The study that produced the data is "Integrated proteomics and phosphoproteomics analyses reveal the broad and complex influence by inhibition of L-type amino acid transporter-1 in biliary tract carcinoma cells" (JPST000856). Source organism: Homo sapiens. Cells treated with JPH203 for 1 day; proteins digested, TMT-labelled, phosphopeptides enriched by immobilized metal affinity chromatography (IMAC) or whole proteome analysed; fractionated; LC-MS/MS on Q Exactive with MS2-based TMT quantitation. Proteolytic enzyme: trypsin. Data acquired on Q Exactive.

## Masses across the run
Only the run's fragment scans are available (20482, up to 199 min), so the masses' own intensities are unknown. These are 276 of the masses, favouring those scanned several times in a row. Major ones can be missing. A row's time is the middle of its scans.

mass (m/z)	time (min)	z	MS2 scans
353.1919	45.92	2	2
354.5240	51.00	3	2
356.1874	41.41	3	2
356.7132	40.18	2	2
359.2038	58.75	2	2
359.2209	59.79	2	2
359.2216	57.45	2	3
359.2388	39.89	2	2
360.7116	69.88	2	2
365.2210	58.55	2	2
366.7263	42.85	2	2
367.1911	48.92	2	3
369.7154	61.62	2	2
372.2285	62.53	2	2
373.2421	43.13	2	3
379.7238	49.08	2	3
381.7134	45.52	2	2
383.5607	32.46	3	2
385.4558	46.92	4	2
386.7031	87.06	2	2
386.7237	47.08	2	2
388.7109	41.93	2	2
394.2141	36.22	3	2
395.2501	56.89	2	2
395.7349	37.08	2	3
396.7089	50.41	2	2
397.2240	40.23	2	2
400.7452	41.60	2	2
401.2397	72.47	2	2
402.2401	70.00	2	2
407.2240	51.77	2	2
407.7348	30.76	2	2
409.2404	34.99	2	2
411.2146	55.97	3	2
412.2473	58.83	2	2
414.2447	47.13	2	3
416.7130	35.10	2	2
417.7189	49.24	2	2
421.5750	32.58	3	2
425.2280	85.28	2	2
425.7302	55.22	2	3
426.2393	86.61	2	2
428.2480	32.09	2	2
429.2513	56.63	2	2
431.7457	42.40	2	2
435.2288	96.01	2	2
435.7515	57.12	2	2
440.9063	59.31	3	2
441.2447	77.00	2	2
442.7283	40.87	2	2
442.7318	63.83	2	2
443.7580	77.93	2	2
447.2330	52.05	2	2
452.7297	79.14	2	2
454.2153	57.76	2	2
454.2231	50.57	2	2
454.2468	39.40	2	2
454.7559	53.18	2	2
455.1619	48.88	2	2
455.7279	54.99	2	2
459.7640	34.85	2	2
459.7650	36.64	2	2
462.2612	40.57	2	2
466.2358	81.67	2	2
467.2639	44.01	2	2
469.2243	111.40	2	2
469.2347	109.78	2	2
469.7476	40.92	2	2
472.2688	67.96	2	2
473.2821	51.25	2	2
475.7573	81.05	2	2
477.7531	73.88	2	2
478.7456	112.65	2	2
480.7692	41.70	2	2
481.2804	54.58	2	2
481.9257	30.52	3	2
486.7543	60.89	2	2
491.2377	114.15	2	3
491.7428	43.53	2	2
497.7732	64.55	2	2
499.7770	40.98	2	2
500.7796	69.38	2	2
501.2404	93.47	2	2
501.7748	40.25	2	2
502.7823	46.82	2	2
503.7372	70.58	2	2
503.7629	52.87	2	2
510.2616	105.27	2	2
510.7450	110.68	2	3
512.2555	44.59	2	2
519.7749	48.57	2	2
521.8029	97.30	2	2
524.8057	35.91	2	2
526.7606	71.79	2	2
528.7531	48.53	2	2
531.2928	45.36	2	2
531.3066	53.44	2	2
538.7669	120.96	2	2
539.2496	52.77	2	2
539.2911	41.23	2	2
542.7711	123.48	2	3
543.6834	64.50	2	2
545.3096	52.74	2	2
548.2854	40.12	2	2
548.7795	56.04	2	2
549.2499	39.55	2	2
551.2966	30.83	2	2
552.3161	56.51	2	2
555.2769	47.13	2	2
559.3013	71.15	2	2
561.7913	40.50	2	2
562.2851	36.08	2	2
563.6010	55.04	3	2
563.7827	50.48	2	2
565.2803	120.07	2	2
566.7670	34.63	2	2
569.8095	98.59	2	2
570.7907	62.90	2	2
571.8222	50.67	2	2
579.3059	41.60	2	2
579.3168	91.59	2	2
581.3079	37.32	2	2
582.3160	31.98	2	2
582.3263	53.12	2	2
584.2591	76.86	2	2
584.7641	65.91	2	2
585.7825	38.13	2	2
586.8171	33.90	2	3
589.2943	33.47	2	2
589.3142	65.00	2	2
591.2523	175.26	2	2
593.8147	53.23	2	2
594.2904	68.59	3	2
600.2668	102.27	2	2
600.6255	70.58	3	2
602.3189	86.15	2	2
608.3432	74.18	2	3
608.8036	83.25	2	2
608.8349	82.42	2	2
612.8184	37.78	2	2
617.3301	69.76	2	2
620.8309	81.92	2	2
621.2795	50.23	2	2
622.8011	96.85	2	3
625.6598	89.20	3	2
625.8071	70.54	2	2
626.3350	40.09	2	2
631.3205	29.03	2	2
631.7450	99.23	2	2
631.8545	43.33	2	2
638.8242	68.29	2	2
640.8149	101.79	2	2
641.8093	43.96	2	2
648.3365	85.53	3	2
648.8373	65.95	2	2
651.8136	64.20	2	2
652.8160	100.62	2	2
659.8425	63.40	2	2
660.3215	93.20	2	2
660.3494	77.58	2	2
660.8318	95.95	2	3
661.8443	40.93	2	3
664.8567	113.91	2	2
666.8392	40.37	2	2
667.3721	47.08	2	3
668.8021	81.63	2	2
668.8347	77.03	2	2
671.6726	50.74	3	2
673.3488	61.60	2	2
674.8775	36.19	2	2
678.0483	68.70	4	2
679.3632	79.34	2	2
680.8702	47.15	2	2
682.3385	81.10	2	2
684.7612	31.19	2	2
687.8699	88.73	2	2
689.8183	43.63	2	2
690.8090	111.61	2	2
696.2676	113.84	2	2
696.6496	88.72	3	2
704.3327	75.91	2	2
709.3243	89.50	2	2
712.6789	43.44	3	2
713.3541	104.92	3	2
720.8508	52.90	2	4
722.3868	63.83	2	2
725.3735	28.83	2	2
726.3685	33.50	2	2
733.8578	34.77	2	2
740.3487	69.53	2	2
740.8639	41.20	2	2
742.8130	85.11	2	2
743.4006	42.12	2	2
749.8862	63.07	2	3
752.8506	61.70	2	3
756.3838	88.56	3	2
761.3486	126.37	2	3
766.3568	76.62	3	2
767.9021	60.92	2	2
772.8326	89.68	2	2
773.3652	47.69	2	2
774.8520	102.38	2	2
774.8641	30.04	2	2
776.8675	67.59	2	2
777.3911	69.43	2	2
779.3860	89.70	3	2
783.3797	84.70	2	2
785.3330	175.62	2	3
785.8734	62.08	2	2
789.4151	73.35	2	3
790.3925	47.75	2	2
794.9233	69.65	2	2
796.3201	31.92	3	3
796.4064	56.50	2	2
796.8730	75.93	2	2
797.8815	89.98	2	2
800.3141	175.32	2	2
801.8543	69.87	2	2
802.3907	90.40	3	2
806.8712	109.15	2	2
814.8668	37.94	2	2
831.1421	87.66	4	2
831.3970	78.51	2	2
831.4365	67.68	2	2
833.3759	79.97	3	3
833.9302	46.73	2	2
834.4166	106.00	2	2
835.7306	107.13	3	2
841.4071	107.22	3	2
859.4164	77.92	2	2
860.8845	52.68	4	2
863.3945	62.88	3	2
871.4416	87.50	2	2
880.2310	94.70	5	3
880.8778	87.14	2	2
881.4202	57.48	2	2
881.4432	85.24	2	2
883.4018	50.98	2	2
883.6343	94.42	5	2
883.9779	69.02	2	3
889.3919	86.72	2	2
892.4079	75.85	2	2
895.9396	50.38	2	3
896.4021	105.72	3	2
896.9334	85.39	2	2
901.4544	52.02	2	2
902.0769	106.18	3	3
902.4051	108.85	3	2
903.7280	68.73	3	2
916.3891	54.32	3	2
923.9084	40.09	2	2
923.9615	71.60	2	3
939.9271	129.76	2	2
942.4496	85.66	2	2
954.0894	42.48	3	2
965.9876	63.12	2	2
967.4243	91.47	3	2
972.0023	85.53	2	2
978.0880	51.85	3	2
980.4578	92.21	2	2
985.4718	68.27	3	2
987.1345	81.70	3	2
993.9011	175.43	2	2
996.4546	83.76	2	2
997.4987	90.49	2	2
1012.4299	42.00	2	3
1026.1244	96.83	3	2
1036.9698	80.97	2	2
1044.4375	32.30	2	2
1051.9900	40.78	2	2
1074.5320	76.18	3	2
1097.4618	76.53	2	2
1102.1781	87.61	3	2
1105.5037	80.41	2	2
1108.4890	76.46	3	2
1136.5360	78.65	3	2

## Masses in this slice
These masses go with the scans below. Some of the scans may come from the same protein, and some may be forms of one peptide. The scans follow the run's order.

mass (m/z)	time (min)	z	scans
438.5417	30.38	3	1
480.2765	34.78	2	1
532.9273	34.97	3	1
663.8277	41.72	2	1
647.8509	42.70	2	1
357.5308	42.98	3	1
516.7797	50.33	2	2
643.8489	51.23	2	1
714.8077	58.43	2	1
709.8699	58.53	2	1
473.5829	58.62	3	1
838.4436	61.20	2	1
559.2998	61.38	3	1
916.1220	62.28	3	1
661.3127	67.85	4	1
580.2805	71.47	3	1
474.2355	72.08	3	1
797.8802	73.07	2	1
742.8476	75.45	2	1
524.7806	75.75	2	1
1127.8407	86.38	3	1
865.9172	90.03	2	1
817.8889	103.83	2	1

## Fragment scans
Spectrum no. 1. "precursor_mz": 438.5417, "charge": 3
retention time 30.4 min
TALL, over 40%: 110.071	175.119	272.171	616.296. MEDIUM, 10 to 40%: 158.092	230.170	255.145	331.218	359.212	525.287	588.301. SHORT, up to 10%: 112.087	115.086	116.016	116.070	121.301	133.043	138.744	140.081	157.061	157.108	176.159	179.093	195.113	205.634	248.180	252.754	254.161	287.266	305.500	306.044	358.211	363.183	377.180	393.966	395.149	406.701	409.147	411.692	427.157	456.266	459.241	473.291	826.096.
Annotation: 175.119: y1, 272.171: y2, 359.212: b1, 456.266: b2, 616.296: b3, 377.180: b4^2, 157.108: y1-H2O, 158.092: y1-NH3, 254.161: y2-H2O, 255.145: y2-NH3, 411.692: b5-H2O^2, 331.218: a1, 588.301: a3, 395.149: internal-PC[Carbamidomethyl]H, 427.157: internal-HSSD, 110.071: imm(H), 112.087: imm(R-NH3), 133.043: imm(C(cam)), 230.170: whole tag
Proposed peptide: [TMT6plex]-EPC[Carbamidomethyl]HSSDPR, 0.70
From: Biotinidase (BTD, P43251), if the peptide is right

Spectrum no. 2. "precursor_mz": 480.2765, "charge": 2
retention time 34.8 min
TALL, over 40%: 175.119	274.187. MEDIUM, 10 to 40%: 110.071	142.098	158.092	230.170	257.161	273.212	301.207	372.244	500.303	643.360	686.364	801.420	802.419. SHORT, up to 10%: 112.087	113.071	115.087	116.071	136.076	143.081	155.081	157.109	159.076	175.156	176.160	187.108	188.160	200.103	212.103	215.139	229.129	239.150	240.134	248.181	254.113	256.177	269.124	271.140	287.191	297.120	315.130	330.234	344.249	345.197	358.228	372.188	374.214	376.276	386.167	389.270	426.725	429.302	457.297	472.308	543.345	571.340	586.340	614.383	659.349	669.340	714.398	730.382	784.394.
Annotation: 175.119: y1, 374.214: y4, 287.191: b1, 358.228: b2, 457.297: b3, 586.340: b4, 643.360: b5, 714.398: b6, 157.109: y1-H2O, 158.092: y1-NH3, 229.129: y2-NH3, 330.234: a2, 429.302: a3, 200.103: internal-GAA, 112.087: imm(R-NH3), 230.170: whole tag
Proposed peptide: [TMT6plex]-GAVEGAAR, 0.99
From: Paralemmin-1 (PALM, O75781)

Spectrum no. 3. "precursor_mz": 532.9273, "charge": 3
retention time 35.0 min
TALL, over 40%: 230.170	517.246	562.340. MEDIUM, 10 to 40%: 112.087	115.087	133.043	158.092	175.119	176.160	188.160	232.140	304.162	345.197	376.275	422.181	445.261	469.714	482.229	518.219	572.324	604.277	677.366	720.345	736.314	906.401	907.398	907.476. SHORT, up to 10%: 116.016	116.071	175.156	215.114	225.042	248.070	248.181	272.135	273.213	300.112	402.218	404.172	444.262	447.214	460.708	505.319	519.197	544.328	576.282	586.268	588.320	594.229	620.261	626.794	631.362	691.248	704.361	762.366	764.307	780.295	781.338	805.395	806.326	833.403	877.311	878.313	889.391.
Annotation: 376.275: y1, 505.319: y2, 562.340: y3, 677.366: y4, 626.794: y9^2, 345.197: b1, 402.218: b2, 517.246: b3, 604.277: b4, 764.307: b5, 460.708: b6^2, 518.219: b7^2, 544.328: y3-H2O, 586.268: b4-H2O, 576.282: a4, 736.314: a5, 404.172: internal-SC[Carbamidomethyl]R, 519.197: internal-DSC[Carbamidomethyl]R, 112.087: imm(R-NH3), 133.043: imm(C(cam)), 230.170: whole tag
Proposed peptide: [TMT6plex]-DGDSC[Carbamidomethyl]RN[Deamidated]GEK[TMT6plex], 0.99
From: PHD finger protein 3 (PHF3, Q92576)

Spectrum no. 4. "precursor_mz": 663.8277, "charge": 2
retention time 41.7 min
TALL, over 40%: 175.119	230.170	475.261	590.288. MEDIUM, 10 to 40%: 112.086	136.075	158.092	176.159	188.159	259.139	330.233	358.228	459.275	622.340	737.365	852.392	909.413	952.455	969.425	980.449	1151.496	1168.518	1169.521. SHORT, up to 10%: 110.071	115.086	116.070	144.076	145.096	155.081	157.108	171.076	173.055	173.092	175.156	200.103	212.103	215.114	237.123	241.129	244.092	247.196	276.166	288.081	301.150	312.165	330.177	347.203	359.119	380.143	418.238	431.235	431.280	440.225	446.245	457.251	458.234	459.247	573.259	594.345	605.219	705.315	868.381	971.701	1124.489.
Annotation: 175.119: y1, 276.166: y2, 347.203: y3, 418.238: y4, 475.261: y5, 590.288: y6, 705.315: y7, 868.381: y8, 969.425: y9, 358.228: b1, 459.275: b2, 622.340: b3, 737.365: b4, 852.392: b5, 909.413: b6, 980.449: b7, 157.108: y1-H2O, 158.092: y1-NH3, 259.139: y2-NH3, 330.177: y3-NH3, 457.251: y5-H2O, 458.234: y5-NH3, 573.259: y6-NH3, 330.233: a1, 431.280: a2, 594.345: a3, 952.455: a7, 145.096: internal-AT-CO, 155.081: internal-AT-H2O, 173.055: internal-DG, 173.092: internal-AT, 200.103: internal-GAA, 244.092: internal-DGA, 288.081: internal-DDG, 301.150: internal-GAAT, 359.119: internal-DDGA, 380.143: internal-TYD, 112.086: imm(R-NH3), 136.075: imm(Y), 230.170: whole tag
Proposed peptide: [TMT6plex]-QTYDDGAATR, 0.99
From: Zinc finger CCCH domain-containing protein 14 (ZC3H14, Q6PJT7)

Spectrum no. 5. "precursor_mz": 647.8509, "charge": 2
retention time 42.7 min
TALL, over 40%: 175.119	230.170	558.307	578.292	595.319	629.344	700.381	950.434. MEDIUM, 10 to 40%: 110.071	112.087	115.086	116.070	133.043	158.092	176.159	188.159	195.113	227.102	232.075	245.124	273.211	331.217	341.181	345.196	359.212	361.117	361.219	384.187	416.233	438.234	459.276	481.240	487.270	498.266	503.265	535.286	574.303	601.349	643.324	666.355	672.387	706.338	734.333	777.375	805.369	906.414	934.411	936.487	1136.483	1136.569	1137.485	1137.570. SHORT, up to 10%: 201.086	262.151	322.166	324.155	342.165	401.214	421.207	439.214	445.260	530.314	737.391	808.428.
Annotation: 175.119: y1, 401.214: y3, 498.266: y4, 595.319: y5, 666.355: y6, 737.391: y7, 808.428: y8, 936.487: y10, 359.212: b1, 416.233: b2, 487.270: b3, 558.307: b4, 629.344: b5, 700.381: b6, 158.092: y1-NH3, 384.187: y3-NH3, 481.240: y4-NH3, 578.292: y5-NH3, 331.217: a1, 459.276: a3, 530.314: a4, 601.349: a5, 672.387: a6, 195.113: internal-PP, 227.102: internal-PE, 324.155: internal-PPE, 421.207: internal-PPPE, 112.087: imm(R-NH3), 230.170: whole tag
Proposed peptide: [TMT6plex]-EGAAAAPPPER, 0.99
From: Endoplasmic reticulum metallopeptidase 1 (ERMP1, Q7Z2K6)
Probably mixed in: [TMT6plex]-DGTAC[Carbamidomethyl]AEVSR [z=2] - 262.151: y2, 361.219: y3, 503.265: b3, 574.303: b4, 734.333: b5, 805.369: b6, 934.411: b7, 950.434: y9

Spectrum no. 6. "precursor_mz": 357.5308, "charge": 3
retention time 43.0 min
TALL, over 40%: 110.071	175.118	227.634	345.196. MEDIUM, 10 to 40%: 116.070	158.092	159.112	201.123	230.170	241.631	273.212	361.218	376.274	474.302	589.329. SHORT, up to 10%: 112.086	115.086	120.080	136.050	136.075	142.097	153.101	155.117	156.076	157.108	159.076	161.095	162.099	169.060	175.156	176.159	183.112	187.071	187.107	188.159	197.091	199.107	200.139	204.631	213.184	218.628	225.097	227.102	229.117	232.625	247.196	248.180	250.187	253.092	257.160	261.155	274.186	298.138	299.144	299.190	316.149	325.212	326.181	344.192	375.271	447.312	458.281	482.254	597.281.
Annotation: 175.118: y1, 274.186: y2, 361.218: y3, 474.302: y4, 589.329: y5, 345.196: b1, 482.254: b2, 241.631: b2^2, 597.281: b3, 299.144: b3^2, 157.108: y1-H2O, 158.092: y1-NH3, 257.160: y2-NH3, 344.192: y3-NH3, 232.625: b2-H2O^2, 159.112: internal-SV-CO, 183.112: internal-LS-H2O, 187.107: internal-SV, 201.123: internal-LS, 225.097: internal-HD-CO, 229.117: internal-DL, 253.092: internal-HD, 298.138: internal-DLS-H2O, 316.149: internal-DLS, 110.071: imm(H), 112.086: imm(R-NH3), 230.170: whole tag
Proposed peptide: [TMT6plex]-N[Deamidated]HDLSVR, 0.99
From: Actin-histidine N-methyltransferase (SETD3, Q86TU7)

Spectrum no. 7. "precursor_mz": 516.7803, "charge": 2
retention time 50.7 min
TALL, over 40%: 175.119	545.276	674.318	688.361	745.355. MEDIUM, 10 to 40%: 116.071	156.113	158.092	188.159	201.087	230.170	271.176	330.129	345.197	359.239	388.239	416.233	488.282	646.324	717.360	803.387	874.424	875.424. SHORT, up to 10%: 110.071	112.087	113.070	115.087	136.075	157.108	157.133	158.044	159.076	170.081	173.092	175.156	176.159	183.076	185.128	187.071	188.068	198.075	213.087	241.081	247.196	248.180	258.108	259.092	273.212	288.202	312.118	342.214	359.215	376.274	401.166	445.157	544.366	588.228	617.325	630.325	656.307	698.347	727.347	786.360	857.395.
Annotation: 175.119: y1, 288.202: y2, 359.239: y3, 488.282: y4, 617.325: y5, 688.361: y6, 345.197: b1, 416.233: b2, 545.276: b3, 674.318: b4, 745.355: b5, 157.108: y1-H2O, 158.092: y1-NH3, 271.176: y2-NH3, 342.214: y3-NH3, 656.307: b4-H2O, 727.347: b5-H2O, 388.239: a2, 646.324: a4, 717.360: a5, 157.133: internal-AL-CO, 173.092: internal-AE-CO, 183.076: internal-AE-H2O, 185.128: internal-AL, 201.087: internal-AE, 241.081: internal-EE-H2O, 259.092: internal-EE, 312.118: internal-AEE-H2O, 330.129: internal-AEE, 401.166: internal-AEEA, 112.087: imm(R-NH3), 230.170: whole tag
Proposed peptide: [TMT6plex]-DAEEALR, 0.99
From: Torsin-1A-interacting protein 1 (TOR1AIP1, Q5JTV8)

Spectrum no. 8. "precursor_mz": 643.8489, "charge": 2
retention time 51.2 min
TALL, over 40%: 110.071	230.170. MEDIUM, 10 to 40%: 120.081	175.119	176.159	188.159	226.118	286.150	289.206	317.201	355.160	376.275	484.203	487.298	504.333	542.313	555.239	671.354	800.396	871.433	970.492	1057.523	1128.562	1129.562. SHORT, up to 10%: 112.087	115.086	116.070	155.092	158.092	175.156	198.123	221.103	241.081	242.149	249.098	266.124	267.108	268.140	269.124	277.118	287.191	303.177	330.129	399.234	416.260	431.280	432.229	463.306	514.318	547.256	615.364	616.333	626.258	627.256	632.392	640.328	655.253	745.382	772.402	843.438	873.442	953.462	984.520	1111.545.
Annotation: 175.119: y1, 303.177: y2, 416.260: y3, 487.298: y4, 745.382: y6, 873.442: y7, 970.492: y8, 317.201: b1, 542.313: b3, 671.354: b4, 800.396: b5, 871.433: b6, 984.520: b7, 158.092: y1-NH3, 286.150: y2-NH3, 399.234: y3-NH3, 953.462: y8-NH3, 289.206: a1, 514.318: a3, 772.402: a5, 843.438: a6, 330.129: internal-EEA, 355.160: internal-PQE, 484.203: internal-PQEE, 555.239: internal-PQEEA, 112.087: imm(R-NH3), 230.170: whole tag
Proposed peptide: [TMT6plex]-SPQEEALQR, 0.99
From: Rho guanine nucleotide exchange factor 2 (ARHGEF2, Q92974)

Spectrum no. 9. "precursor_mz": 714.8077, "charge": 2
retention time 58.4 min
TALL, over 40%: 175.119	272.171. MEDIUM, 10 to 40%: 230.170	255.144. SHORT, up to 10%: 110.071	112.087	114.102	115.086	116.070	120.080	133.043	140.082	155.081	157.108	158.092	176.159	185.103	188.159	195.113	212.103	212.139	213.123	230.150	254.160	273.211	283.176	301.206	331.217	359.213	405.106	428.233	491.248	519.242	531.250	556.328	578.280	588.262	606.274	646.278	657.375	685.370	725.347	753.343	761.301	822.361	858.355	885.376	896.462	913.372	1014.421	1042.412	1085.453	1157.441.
Annotation: 175.119: y1, 272.171: y2, 359.213: b1, 519.242: b2, 606.274: b3, 753.343: b4, 913.372: b5, 1042.412: b6, 1157.441: b7, 157.108: y1-H2O, 158.092: y1-NH3, 254.160: y2-H2O, 255.144: y2-NH3, 588.262: b3-H2O, 331.217: a1, 491.248: a2, 578.280: a3, 725.347: a4, 885.376: a5, 1014.421: a6, 405.106: internal-C[Carbamidomethyl]ED, 112.087: imm(R-NH3), 120.080: imm(F), 133.043: imm(C(cam)), 230.170: whole tag
Proposed peptide: [TMT6plex]-EC[Carbamidomethyl]SFC[Carbamidomethyl]EDPR, 0.99
From: PHD finger protein 14 (PHF14, O94880)

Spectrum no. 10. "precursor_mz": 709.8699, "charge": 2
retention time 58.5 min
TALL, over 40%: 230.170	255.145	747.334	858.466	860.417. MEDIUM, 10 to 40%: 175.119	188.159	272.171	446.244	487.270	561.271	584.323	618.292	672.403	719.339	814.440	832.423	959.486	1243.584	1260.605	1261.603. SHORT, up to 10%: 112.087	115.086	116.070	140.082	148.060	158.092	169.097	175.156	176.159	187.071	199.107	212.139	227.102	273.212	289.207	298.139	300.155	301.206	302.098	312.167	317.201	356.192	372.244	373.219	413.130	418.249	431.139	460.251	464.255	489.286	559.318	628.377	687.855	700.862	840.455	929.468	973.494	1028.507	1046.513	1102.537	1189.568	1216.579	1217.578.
Annotation: 175.119: y1, 272.171: y2, 373.219: y3, 460.251: y4, 559.318: y5, 672.403: y6, 858.466: y8, 973.494: y9, 1102.537: y10, 317.201: b1, 446.244: b2, 561.271: b3, 618.292: b4, 747.334: b5, 860.417: b6, 959.486: b7, 1046.513: b8, 158.092: y1-NH3, 255.145: y2-NH3, 356.192: y3-NH3, 840.455: y8-H2O, 1028.507: b8-H2O, 289.207: a1, 418.249: a2, 719.339: a5, 832.423: a6, 700.862: p-H2O^2, 187.071: internal-GE, 199.107: internal-TP, 300.155: internal-GEI, 302.098: internal-EDG, 431.139: internal-EDGE, 112.087: imm(R-NH3), 230.170: whole tag
Proposed peptide: [TMT6plex]-SEDGEIVSTPR, 0.99
From: Nuclear pore complex protein Nup160 (NUP160, Q12769)

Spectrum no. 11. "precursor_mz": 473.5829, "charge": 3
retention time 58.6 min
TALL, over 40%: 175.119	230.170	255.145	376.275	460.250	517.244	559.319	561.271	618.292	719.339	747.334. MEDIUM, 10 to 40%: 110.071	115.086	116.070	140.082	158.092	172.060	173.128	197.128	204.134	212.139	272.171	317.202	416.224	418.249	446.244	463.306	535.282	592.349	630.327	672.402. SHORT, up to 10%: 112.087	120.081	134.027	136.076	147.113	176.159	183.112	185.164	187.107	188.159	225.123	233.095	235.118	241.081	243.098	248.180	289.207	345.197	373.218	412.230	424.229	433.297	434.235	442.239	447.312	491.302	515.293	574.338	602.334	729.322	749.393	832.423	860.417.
Same neutral mass as scan 10, at another charge and at about the same time. Recurring here: scan 10's b5, b6, y1, y2, y3, y4, y5 and y6.
Annotation: 175.119: y1, 272.171: y2, 373.218: y3, 460.250: y4, 559.319: y5, 672.402: y6, 317.202: b1, 446.244: b2, 561.271: b3, 618.292: b4, 747.334: b5, 860.417: b6, 158.092: y1-NH3, 255.145: y2-NH3, 442.239: y4-H2O, 729.322: b5-H2O, 289.207: a1, 418.249: a2, 719.339: a5, 832.423: a6, 187.107: internal-VS, 112.087: imm(R-NH3), 230.170: whole tag
Proposed peptide: [TMT6plex]-SEDGEIVSTPR, 0.99
From: Nuclear pore complex protein Nup160 (NUP160, Q12769)

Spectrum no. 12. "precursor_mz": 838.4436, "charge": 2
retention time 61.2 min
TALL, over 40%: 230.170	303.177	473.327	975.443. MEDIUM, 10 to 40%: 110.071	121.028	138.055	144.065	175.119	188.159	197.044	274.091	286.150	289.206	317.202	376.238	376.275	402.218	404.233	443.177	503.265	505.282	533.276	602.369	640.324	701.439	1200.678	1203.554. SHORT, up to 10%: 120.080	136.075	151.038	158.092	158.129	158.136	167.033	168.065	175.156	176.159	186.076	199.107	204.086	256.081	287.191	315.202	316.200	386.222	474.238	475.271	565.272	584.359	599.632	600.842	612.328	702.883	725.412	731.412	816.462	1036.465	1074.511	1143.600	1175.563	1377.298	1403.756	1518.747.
Annotation: 376.275: y1, 473.327: y2, 602.369: y3, 701.439: y4, 816.462: y5, 1143.600: y8, 317.202: b1, 404.233: b2, 533.276: b3, 975.443: b7, 1074.511: b8, 1203.554: b9, 584.359: y3-H2O, 386.222: b2-H2O, 289.206: a1, 376.238: a2, 505.282: a3, 1175.563: a9, 443.177: internal-PTED, 230.170: whole tag
Proposed peptide: [TMT6plex]-SSEPTEDVEPK[TMT6plex], 0.99
From: Trans-Golgi network integral membrane protein 2 (TGOLN2, O43493)

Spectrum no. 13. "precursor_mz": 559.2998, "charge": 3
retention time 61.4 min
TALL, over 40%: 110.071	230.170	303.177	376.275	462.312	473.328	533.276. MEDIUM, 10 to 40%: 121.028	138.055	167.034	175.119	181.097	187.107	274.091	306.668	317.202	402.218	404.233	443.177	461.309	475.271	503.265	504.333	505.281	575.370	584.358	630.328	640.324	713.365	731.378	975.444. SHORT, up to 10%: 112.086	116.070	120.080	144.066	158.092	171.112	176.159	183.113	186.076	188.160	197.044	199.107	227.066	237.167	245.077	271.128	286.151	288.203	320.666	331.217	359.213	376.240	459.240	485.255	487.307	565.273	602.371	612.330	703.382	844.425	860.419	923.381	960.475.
Same neutral mass as scan 12, at another charge and at about the same time. The peaks in common include that scan's b1, b2, b3, b7, y1, y2 and y3.
Annotation: 376.275: y1, 473.328: y2, 237.167: y2^2, 602.371: y3, 317.202: b1, 404.233: b2, 533.276: b3, 630.328: b4, 731.378: b5, 860.419: b6, 975.444: b7, 584.358: y3-H2O, 713.365: b5-H2O, 376.240: a2, 505.281: a3, 703.382: a5, 443.177: internal-PTED, 230.170: whole tag
Proposed peptide: [TMT6plex]-SSEPTEDVEPK[TMT6plex], 0.99
From: Trans-Golgi network integral membrane protein 2 (TGOLN2, O43493)

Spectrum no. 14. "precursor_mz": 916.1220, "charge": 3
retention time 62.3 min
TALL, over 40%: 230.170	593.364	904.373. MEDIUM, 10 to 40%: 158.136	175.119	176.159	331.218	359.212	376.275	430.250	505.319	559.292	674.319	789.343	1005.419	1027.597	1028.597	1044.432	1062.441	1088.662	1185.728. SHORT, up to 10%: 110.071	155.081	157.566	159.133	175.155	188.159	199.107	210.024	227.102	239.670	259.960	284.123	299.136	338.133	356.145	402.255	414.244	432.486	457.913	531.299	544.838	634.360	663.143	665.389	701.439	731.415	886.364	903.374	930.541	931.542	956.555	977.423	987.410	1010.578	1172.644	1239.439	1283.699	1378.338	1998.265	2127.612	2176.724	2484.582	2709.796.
Annotation: 376.275: y1, 505.319: y2, 634.360: y3, 1088.662: y5, 544.838: y5^2, 1185.728: y6, 593.364: y6^2, 665.389: y8^2, 359.212: b1, 430.250: b2, 559.292: b3, 674.319: b4, 789.343: b5, 904.373: b6, 1005.419: b7, 1062.441: b8, 886.364: b6-H2O, 987.410: b7-H2O, 1044.432: b8-H2O, 331.218: a1, 402.255: a2, 531.299: a3, 977.423: a7, 155.081: internal-GP, 199.107: internal-PE-CO, 227.102: internal-PE, 284.123: internal-GPE, 338.133: internal-PEE-H2O, 356.145: internal-PEE, 230.170: whole tag
Proposed peptide: [TMT6plex]-EAEDDDTGPEEGSPPK[TMT6plex]EEK[TMT6plex], 0.99
From: Trans-Golgi network integral membrane protein 2 (TGOLN2, O43493)

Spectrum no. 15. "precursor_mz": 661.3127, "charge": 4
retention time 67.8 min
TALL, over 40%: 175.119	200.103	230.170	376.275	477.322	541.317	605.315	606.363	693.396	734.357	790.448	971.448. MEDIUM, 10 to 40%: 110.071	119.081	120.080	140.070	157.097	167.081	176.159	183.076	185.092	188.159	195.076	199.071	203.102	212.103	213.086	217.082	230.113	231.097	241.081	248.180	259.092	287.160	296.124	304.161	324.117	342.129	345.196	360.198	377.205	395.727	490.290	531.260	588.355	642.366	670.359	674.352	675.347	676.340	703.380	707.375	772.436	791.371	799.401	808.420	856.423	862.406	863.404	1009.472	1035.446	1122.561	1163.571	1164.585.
Annotation: 376.275: y1, 477.322: y2, 606.363: y3, 693.396: y4, 790.448: y5, 395.727: y5^2, 377.205: b1, 490.290: b2, 605.315: b3, 734.357: b4, 863.404: b5, 1035.446: b7, 588.355: y3-H2O, 772.436: y5-H2O, 541.317: b3-CH4SO, 670.359: b4-CH4SO, 799.401: b5-CH4SO, 856.423: b6-CH4SO, 971.448: b7-CH4SO, 230.170: whole tag
Proposed peptide: [TMT6plex]-M[Oxidation]LDEEGDTQTEETQPSETK[TMT6plex], 0.99
From: Eukaryotic translation initiation factor 2 subunit 2 (EIF2S2, P20042)

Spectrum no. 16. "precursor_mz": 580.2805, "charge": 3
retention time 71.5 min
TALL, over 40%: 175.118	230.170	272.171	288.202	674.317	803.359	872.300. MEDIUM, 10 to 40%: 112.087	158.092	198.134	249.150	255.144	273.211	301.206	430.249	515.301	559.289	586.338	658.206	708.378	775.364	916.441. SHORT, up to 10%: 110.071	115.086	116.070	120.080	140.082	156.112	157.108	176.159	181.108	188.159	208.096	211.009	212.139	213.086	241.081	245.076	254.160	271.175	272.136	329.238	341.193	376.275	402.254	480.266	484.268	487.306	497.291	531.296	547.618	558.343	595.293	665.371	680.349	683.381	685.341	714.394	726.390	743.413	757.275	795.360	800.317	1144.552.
Annotation: 175.118: y1, 795.360: y6, 329.238: b1, 515.301: b3, 586.338: b4, 714.394: b5, 157.108: y1-H2O, 158.092: y1-NH3, 272.136: y2-NH3, 497.291: b3-H2O, 487.306: a3, 558.343: a4, 112.087: imm(R-NH3), 120.080: imm(F), 230.170: whole tag
Proposed peptide: [TMT6plex]-VGEAQETTEEFNR, 0.90
From: Cyclin-D1-binding protein 1 (CCNDBP1, O95273)

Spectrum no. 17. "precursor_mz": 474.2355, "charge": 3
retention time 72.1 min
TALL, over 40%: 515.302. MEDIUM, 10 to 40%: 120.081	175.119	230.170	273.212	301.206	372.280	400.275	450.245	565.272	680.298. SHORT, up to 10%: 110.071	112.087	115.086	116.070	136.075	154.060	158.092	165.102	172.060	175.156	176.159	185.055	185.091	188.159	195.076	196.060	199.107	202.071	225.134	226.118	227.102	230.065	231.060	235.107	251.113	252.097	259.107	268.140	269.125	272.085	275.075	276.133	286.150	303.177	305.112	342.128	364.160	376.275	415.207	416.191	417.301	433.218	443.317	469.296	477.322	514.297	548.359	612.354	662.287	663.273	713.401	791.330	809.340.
Annotation: 175.119: y1, 303.177: y2, 450.245: y3, 565.272: y4, 680.298: y5, 809.340: y6, 301.206: b1, 400.275: b2, 515.302: b3, 612.354: b4, 158.092: y1-NH3, 286.150: y2-NH3, 433.218: y3-NH3, 662.287: y5-H2O, 663.273: y5-NH3, 791.330: y6-H2O, 273.212: a1, 372.280: a2, 199.107: internal-PE-CO, 227.102: internal-PE, 231.060: internal-DD, 276.133: internal-FQ, 342.128: internal-DPE, 112.087: imm(R-NH3), 120.081: imm(F), 230.170: whole tag
Proposed peptide: [TMT6plex]-AVDPEDDFQR, 0.99
From: Probable rRNA-processing protein EBP2 (EBNA1BP2, Q99848)

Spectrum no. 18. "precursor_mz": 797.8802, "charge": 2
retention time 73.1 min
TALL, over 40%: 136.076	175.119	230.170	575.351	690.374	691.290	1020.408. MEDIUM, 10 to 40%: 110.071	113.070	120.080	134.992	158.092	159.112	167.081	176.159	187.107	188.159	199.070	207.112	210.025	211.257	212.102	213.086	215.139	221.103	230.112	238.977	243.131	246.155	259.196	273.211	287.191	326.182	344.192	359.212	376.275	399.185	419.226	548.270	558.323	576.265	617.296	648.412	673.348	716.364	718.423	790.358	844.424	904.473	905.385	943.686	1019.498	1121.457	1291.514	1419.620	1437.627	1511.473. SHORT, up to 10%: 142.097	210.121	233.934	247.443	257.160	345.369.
Annotation: 175.119: y1, 575.351: y5, 690.374: y6, 904.473: y8, 1019.498: y9, 287.191: b1, 576.265: b3, 691.290: b4, 790.358: b5, 905.385: b6, 1020.408: b7, 1121.457: b8, 158.092: y1-NH3, 257.160: y2-NH3, 344.192: y3-NH3, 558.323: y5-NH3, 673.348: y6-NH3, 259.196: a1, 419.226: a2, 548.270: a3, 159.112: internal-SV-CO, 187.107: internal-SV, 215.139: internal-TL, 230.170: whole tag
Proposed peptide: [TMT6plex]-GC[Carbamidomethyl]EDVDDTLSVR, 0.99
From: DIS3-like exonuclease 1 (DIS3L, Q8TF46)

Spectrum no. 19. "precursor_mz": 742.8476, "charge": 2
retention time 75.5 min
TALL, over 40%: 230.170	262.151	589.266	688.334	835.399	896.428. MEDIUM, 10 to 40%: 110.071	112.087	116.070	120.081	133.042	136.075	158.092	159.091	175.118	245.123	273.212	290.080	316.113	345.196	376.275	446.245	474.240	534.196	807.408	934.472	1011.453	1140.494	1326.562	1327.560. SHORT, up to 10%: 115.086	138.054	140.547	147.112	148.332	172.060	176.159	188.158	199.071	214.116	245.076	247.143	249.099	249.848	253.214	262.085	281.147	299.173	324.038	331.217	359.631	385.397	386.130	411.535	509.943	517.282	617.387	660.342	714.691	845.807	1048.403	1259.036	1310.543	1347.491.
Annotation: 175.118: y1, 262.151: y2, 896.428: y7, 1011.453: y8, 1140.494: y9, 345.196: b1, 474.240: b2, 589.266: b3, 688.334: b4, 835.399: b5, 934.472: b6, 158.092: y1-NH3, 245.123: y2-NH3, 534.196: y4-NH3, 446.245: a2, 660.342: a4, 807.408: a5, 245.076: internal-ED, 247.143: internal-VF, 262.085: internal-C[Carbamidomethyl]E-CO, 290.080: internal-C[Carbamidomethyl]E, 112.087: imm(R-NH3), 120.081: imm(F), 133.042: imm(C(cam)), 230.170: whole tag
Proposed peptide: [TMT6plex]-DEDVFVC[Carbamidomethyl]ESR, 0.99
From: Protein polybromo-1 (PBRM1, Q86U86)

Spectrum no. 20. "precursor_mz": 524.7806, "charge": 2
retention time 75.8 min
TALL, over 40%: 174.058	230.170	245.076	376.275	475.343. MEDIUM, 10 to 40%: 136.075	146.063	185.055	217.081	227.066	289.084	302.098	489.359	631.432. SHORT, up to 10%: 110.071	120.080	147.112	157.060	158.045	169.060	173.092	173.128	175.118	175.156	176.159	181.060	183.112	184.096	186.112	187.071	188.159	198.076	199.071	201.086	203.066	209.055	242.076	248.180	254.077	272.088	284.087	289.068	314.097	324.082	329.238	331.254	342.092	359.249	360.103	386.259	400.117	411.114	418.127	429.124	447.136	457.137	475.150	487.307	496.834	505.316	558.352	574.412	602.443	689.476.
Annotation: 376.275: y1, 475.343: y2, 574.412: y3, 631.432: y4, 174.058: b1, 289.084: b2, 418.127: b3, 475.150: b4, 359.249: y1-NH3, 400.117: b3-H2O, 457.137: b4-H2O, 146.063: a1, 169.060: internal-EG-H2O, 187.071: internal-EG, 217.081: internal-DE-CO, 227.066: internal-DE-H2O, 245.076: internal-DE, 284.087: internal-DEG-H2O, 302.098: internal-DEG, 230.170: whole tag
Proposed peptide: [Acetyl]-MDEGVVK[TMT6plex], 0.99
From: PHD finger protein 3 (PHF3, Q92576)

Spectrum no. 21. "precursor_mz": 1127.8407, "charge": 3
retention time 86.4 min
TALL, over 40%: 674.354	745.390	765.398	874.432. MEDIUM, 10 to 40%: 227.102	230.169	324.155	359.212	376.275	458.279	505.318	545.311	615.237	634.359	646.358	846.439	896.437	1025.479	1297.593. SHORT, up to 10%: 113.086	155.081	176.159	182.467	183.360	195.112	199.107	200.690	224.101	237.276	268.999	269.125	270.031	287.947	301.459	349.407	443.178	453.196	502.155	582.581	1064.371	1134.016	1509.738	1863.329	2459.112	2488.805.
Annotation: 376.275: y1, 505.318: y2, 634.359: y3, 765.398: y4, 896.437: y5, 1025.479: y6, 1297.593: y9, 359.212: b1, 458.279: b2, 545.311: b3, 674.354: b4, 745.390: b5, 874.432: b6, 646.358: a4, 846.439: a6, 155.081: internal-PG, 195.112: internal-PP, 199.107: internal-EP-CO, 227.102: internal-EP, 269.125: internal-PGGG, 324.155: internal-PPE, 443.178: internal-PEES, 453.196: internal-PPEE, 230.169: whole tag
Proposed peptide: [TMT6plex]-EVSEAEPGGGSSGDSGPPEESGQEMMEEK[TMT6plex], 0.90
From: Eukaryotic peptide chain release factor GTP-binding subunit ERF3B (GSPT2, Q8IYD1)

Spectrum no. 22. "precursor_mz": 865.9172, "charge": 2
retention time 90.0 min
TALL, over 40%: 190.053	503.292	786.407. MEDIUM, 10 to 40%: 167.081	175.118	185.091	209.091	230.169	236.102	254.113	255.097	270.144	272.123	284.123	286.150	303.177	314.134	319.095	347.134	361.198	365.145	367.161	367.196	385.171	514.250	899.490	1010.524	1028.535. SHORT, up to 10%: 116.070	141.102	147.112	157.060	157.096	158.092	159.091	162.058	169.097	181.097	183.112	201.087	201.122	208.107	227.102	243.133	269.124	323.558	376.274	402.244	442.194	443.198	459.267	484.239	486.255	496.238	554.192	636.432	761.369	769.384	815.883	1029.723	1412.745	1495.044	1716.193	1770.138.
Annotation: 175.118: y1, 303.177: y2, 402.244: y3, 503.292: y4, 786.407: y7, 899.490: y8, 1028.535: y9, 1412.745: y13, 190.053: b1, 319.095: b2, 158.092: y1-NH3, 286.150: y2-NH3, 769.384: y7-NH3, 1010.524: y9-H2O, 255.097: b2-CH4SO, 162.058: a1, 141.102: internal-PA-CO, 157.096: internal-PS-CO, 167.081: internal-PS-H2O, 169.097: internal-PA, 183.112: internal-SL-H2O, 185.091: internal-PS, 201.122: internal-SL, 209.091: internal-EP-H2O, 227.102: internal-EP, 243.133: internal-LE, 254.113: internal-PSS-H2O, 272.123: internal-PSS, 284.123: internal-PAD, 314.134: internal-EPS, 385.171: internal-PADT, 484.239: internal-PADTV, 514.250: internal-PSSLE
Proposed peptide: [Acetyl]-M[Oxidation]EPSSLELPADTVQR, 0.99
From: Kynureninase (KYNU, Q16719)

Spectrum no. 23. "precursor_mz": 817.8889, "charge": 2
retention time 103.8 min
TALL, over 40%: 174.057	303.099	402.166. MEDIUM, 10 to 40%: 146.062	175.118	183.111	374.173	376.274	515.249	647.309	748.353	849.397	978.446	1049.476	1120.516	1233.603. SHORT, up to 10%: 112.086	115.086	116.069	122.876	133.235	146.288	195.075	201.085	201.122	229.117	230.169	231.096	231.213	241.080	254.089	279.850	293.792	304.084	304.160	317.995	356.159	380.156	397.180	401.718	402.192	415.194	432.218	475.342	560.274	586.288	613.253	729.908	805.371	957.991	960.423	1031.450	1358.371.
Annotation: 175.118: y1, 304.160: y2, 432.218: y3, 560.274: y4, 647.309: y5, 748.353: y6, 849.397: y7, 978.446: y8, 1049.476: y9, 1120.516: y10, 1233.603: y11, 174.057: b1, 303.099: b2, 402.166: b3, 515.249: b4, 586.288: b5, 415.194: y3-NH3, 960.423: y8-H2O, 146.062: a1, 374.173: a3, 201.085: internal-AE, 201.122: internal-EV-CO, 229.117: internal-EV, 231.096: internal-ET, 112.086: imm(R-NH3)
Proposed peptide: [Acetyl]-MEVLAAETTSQQER, 0.99
From: Paralemmin-1 (PALM, O75781)

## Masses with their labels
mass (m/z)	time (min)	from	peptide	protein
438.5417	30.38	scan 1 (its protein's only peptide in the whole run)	[TMT6plex]-EPC[Carbamidomethyl]HSSDPR (uncertain)	BTD, if the peptide is right (rests on one peptide)
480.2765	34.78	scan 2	[TMT6plex]-GAVEGAAR	PALM
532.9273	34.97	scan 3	[TMT6plex]-DGDSC[Carbamidomethyl]RN[Deamidated]GEK[TMT6plex]	PHF3
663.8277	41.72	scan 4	[TMT6plex]-QTYDDGAATR	ZC3H14
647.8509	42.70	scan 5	[TMT6plex]-EGAAAAPPPER	ERMP1
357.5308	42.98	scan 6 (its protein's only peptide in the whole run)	[TMT6plex]-N[Deamidated]HDLSVR	SETD3 (rests on one peptide)
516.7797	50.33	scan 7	[TMT6plex]-DAEEALR	TOR1AIP1
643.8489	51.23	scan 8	[TMT6plex]-SPQEEALQR	ARHGEF2
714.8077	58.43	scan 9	[TMT6plex]-EC[Carbamidomethyl]SFC[Carbamidomethyl]EDPR	PHF14
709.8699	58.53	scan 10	[TMT6plex]-SEDGEIVSTPR	NUP160
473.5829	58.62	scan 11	[TMT6plex]-SEDGEIVSTPR	NUP160
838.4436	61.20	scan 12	[TMT6plex]-SSEPTEDVEPK[TMT6plex]	TGOLN2
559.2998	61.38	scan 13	[TMT6plex]-SSEPTEDVEPK[TMT6plex]	TGOLN2
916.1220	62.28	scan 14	[TMT6plex]-EAEDDDTGPEEGSPPK[TMT6plex]EEK[TMT6plex]	TGOLN2
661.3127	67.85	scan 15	[TMT6plex]-M[Oxidation]LDEEGDTQTEETQPSETK[TMT6plex]	EIF2S2
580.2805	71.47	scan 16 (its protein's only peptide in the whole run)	[TMT6plex]-VGEAQETTEEFNR	CCNDBP1 (rests on one peptide)
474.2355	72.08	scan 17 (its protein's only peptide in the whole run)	[TMT6plex]-AVDPEDDFQR	EBNA1BP2 (rests on one peptide)
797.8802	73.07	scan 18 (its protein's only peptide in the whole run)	[TMT6plex]-GC[Carbamidomethyl]EDVDDTLSVR	DIS3L (rests on one peptide)
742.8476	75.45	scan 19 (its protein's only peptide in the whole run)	[TMT6plex]-DEDVFVC[Carbamidomethyl]ESR	PBRM1 (rests on one peptide)
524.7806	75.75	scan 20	[Acetyl]-MDEGVVK[TMT6plex]	PHF3
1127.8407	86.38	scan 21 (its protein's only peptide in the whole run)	[TMT6plex]-EVSEAEPGGGSSGDSGPPEESGQEMMEEK[TMT6plex]	GSPT2 (rests on one peptide)
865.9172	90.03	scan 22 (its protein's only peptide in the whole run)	[Acetyl]-M[Oxidation]EPSSLELPADTVQR	KYNU (rests on one peptide)
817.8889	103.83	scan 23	[Acetyl]-MEVLAAETTSQQER	PALM

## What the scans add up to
- Scans 2 and 23: 2 peptides of Paralemmin-1 (PALM, O75781). These scans cover residues 1-14 and 258-265 of its 387 residues.
- Scans 3 and 20: 2 peptides of PHD finger protein 3 (PHF3, Q92576). These scans cover residues 89-95 and 1669-1678 of its 2039 residues.
- Scans 12, 13 and 14: 2 peptides of Trans-Golgi network integral membrane protein 2 (TGOLN2, O43493). These scans cover residues 314-343 of its 437 residues.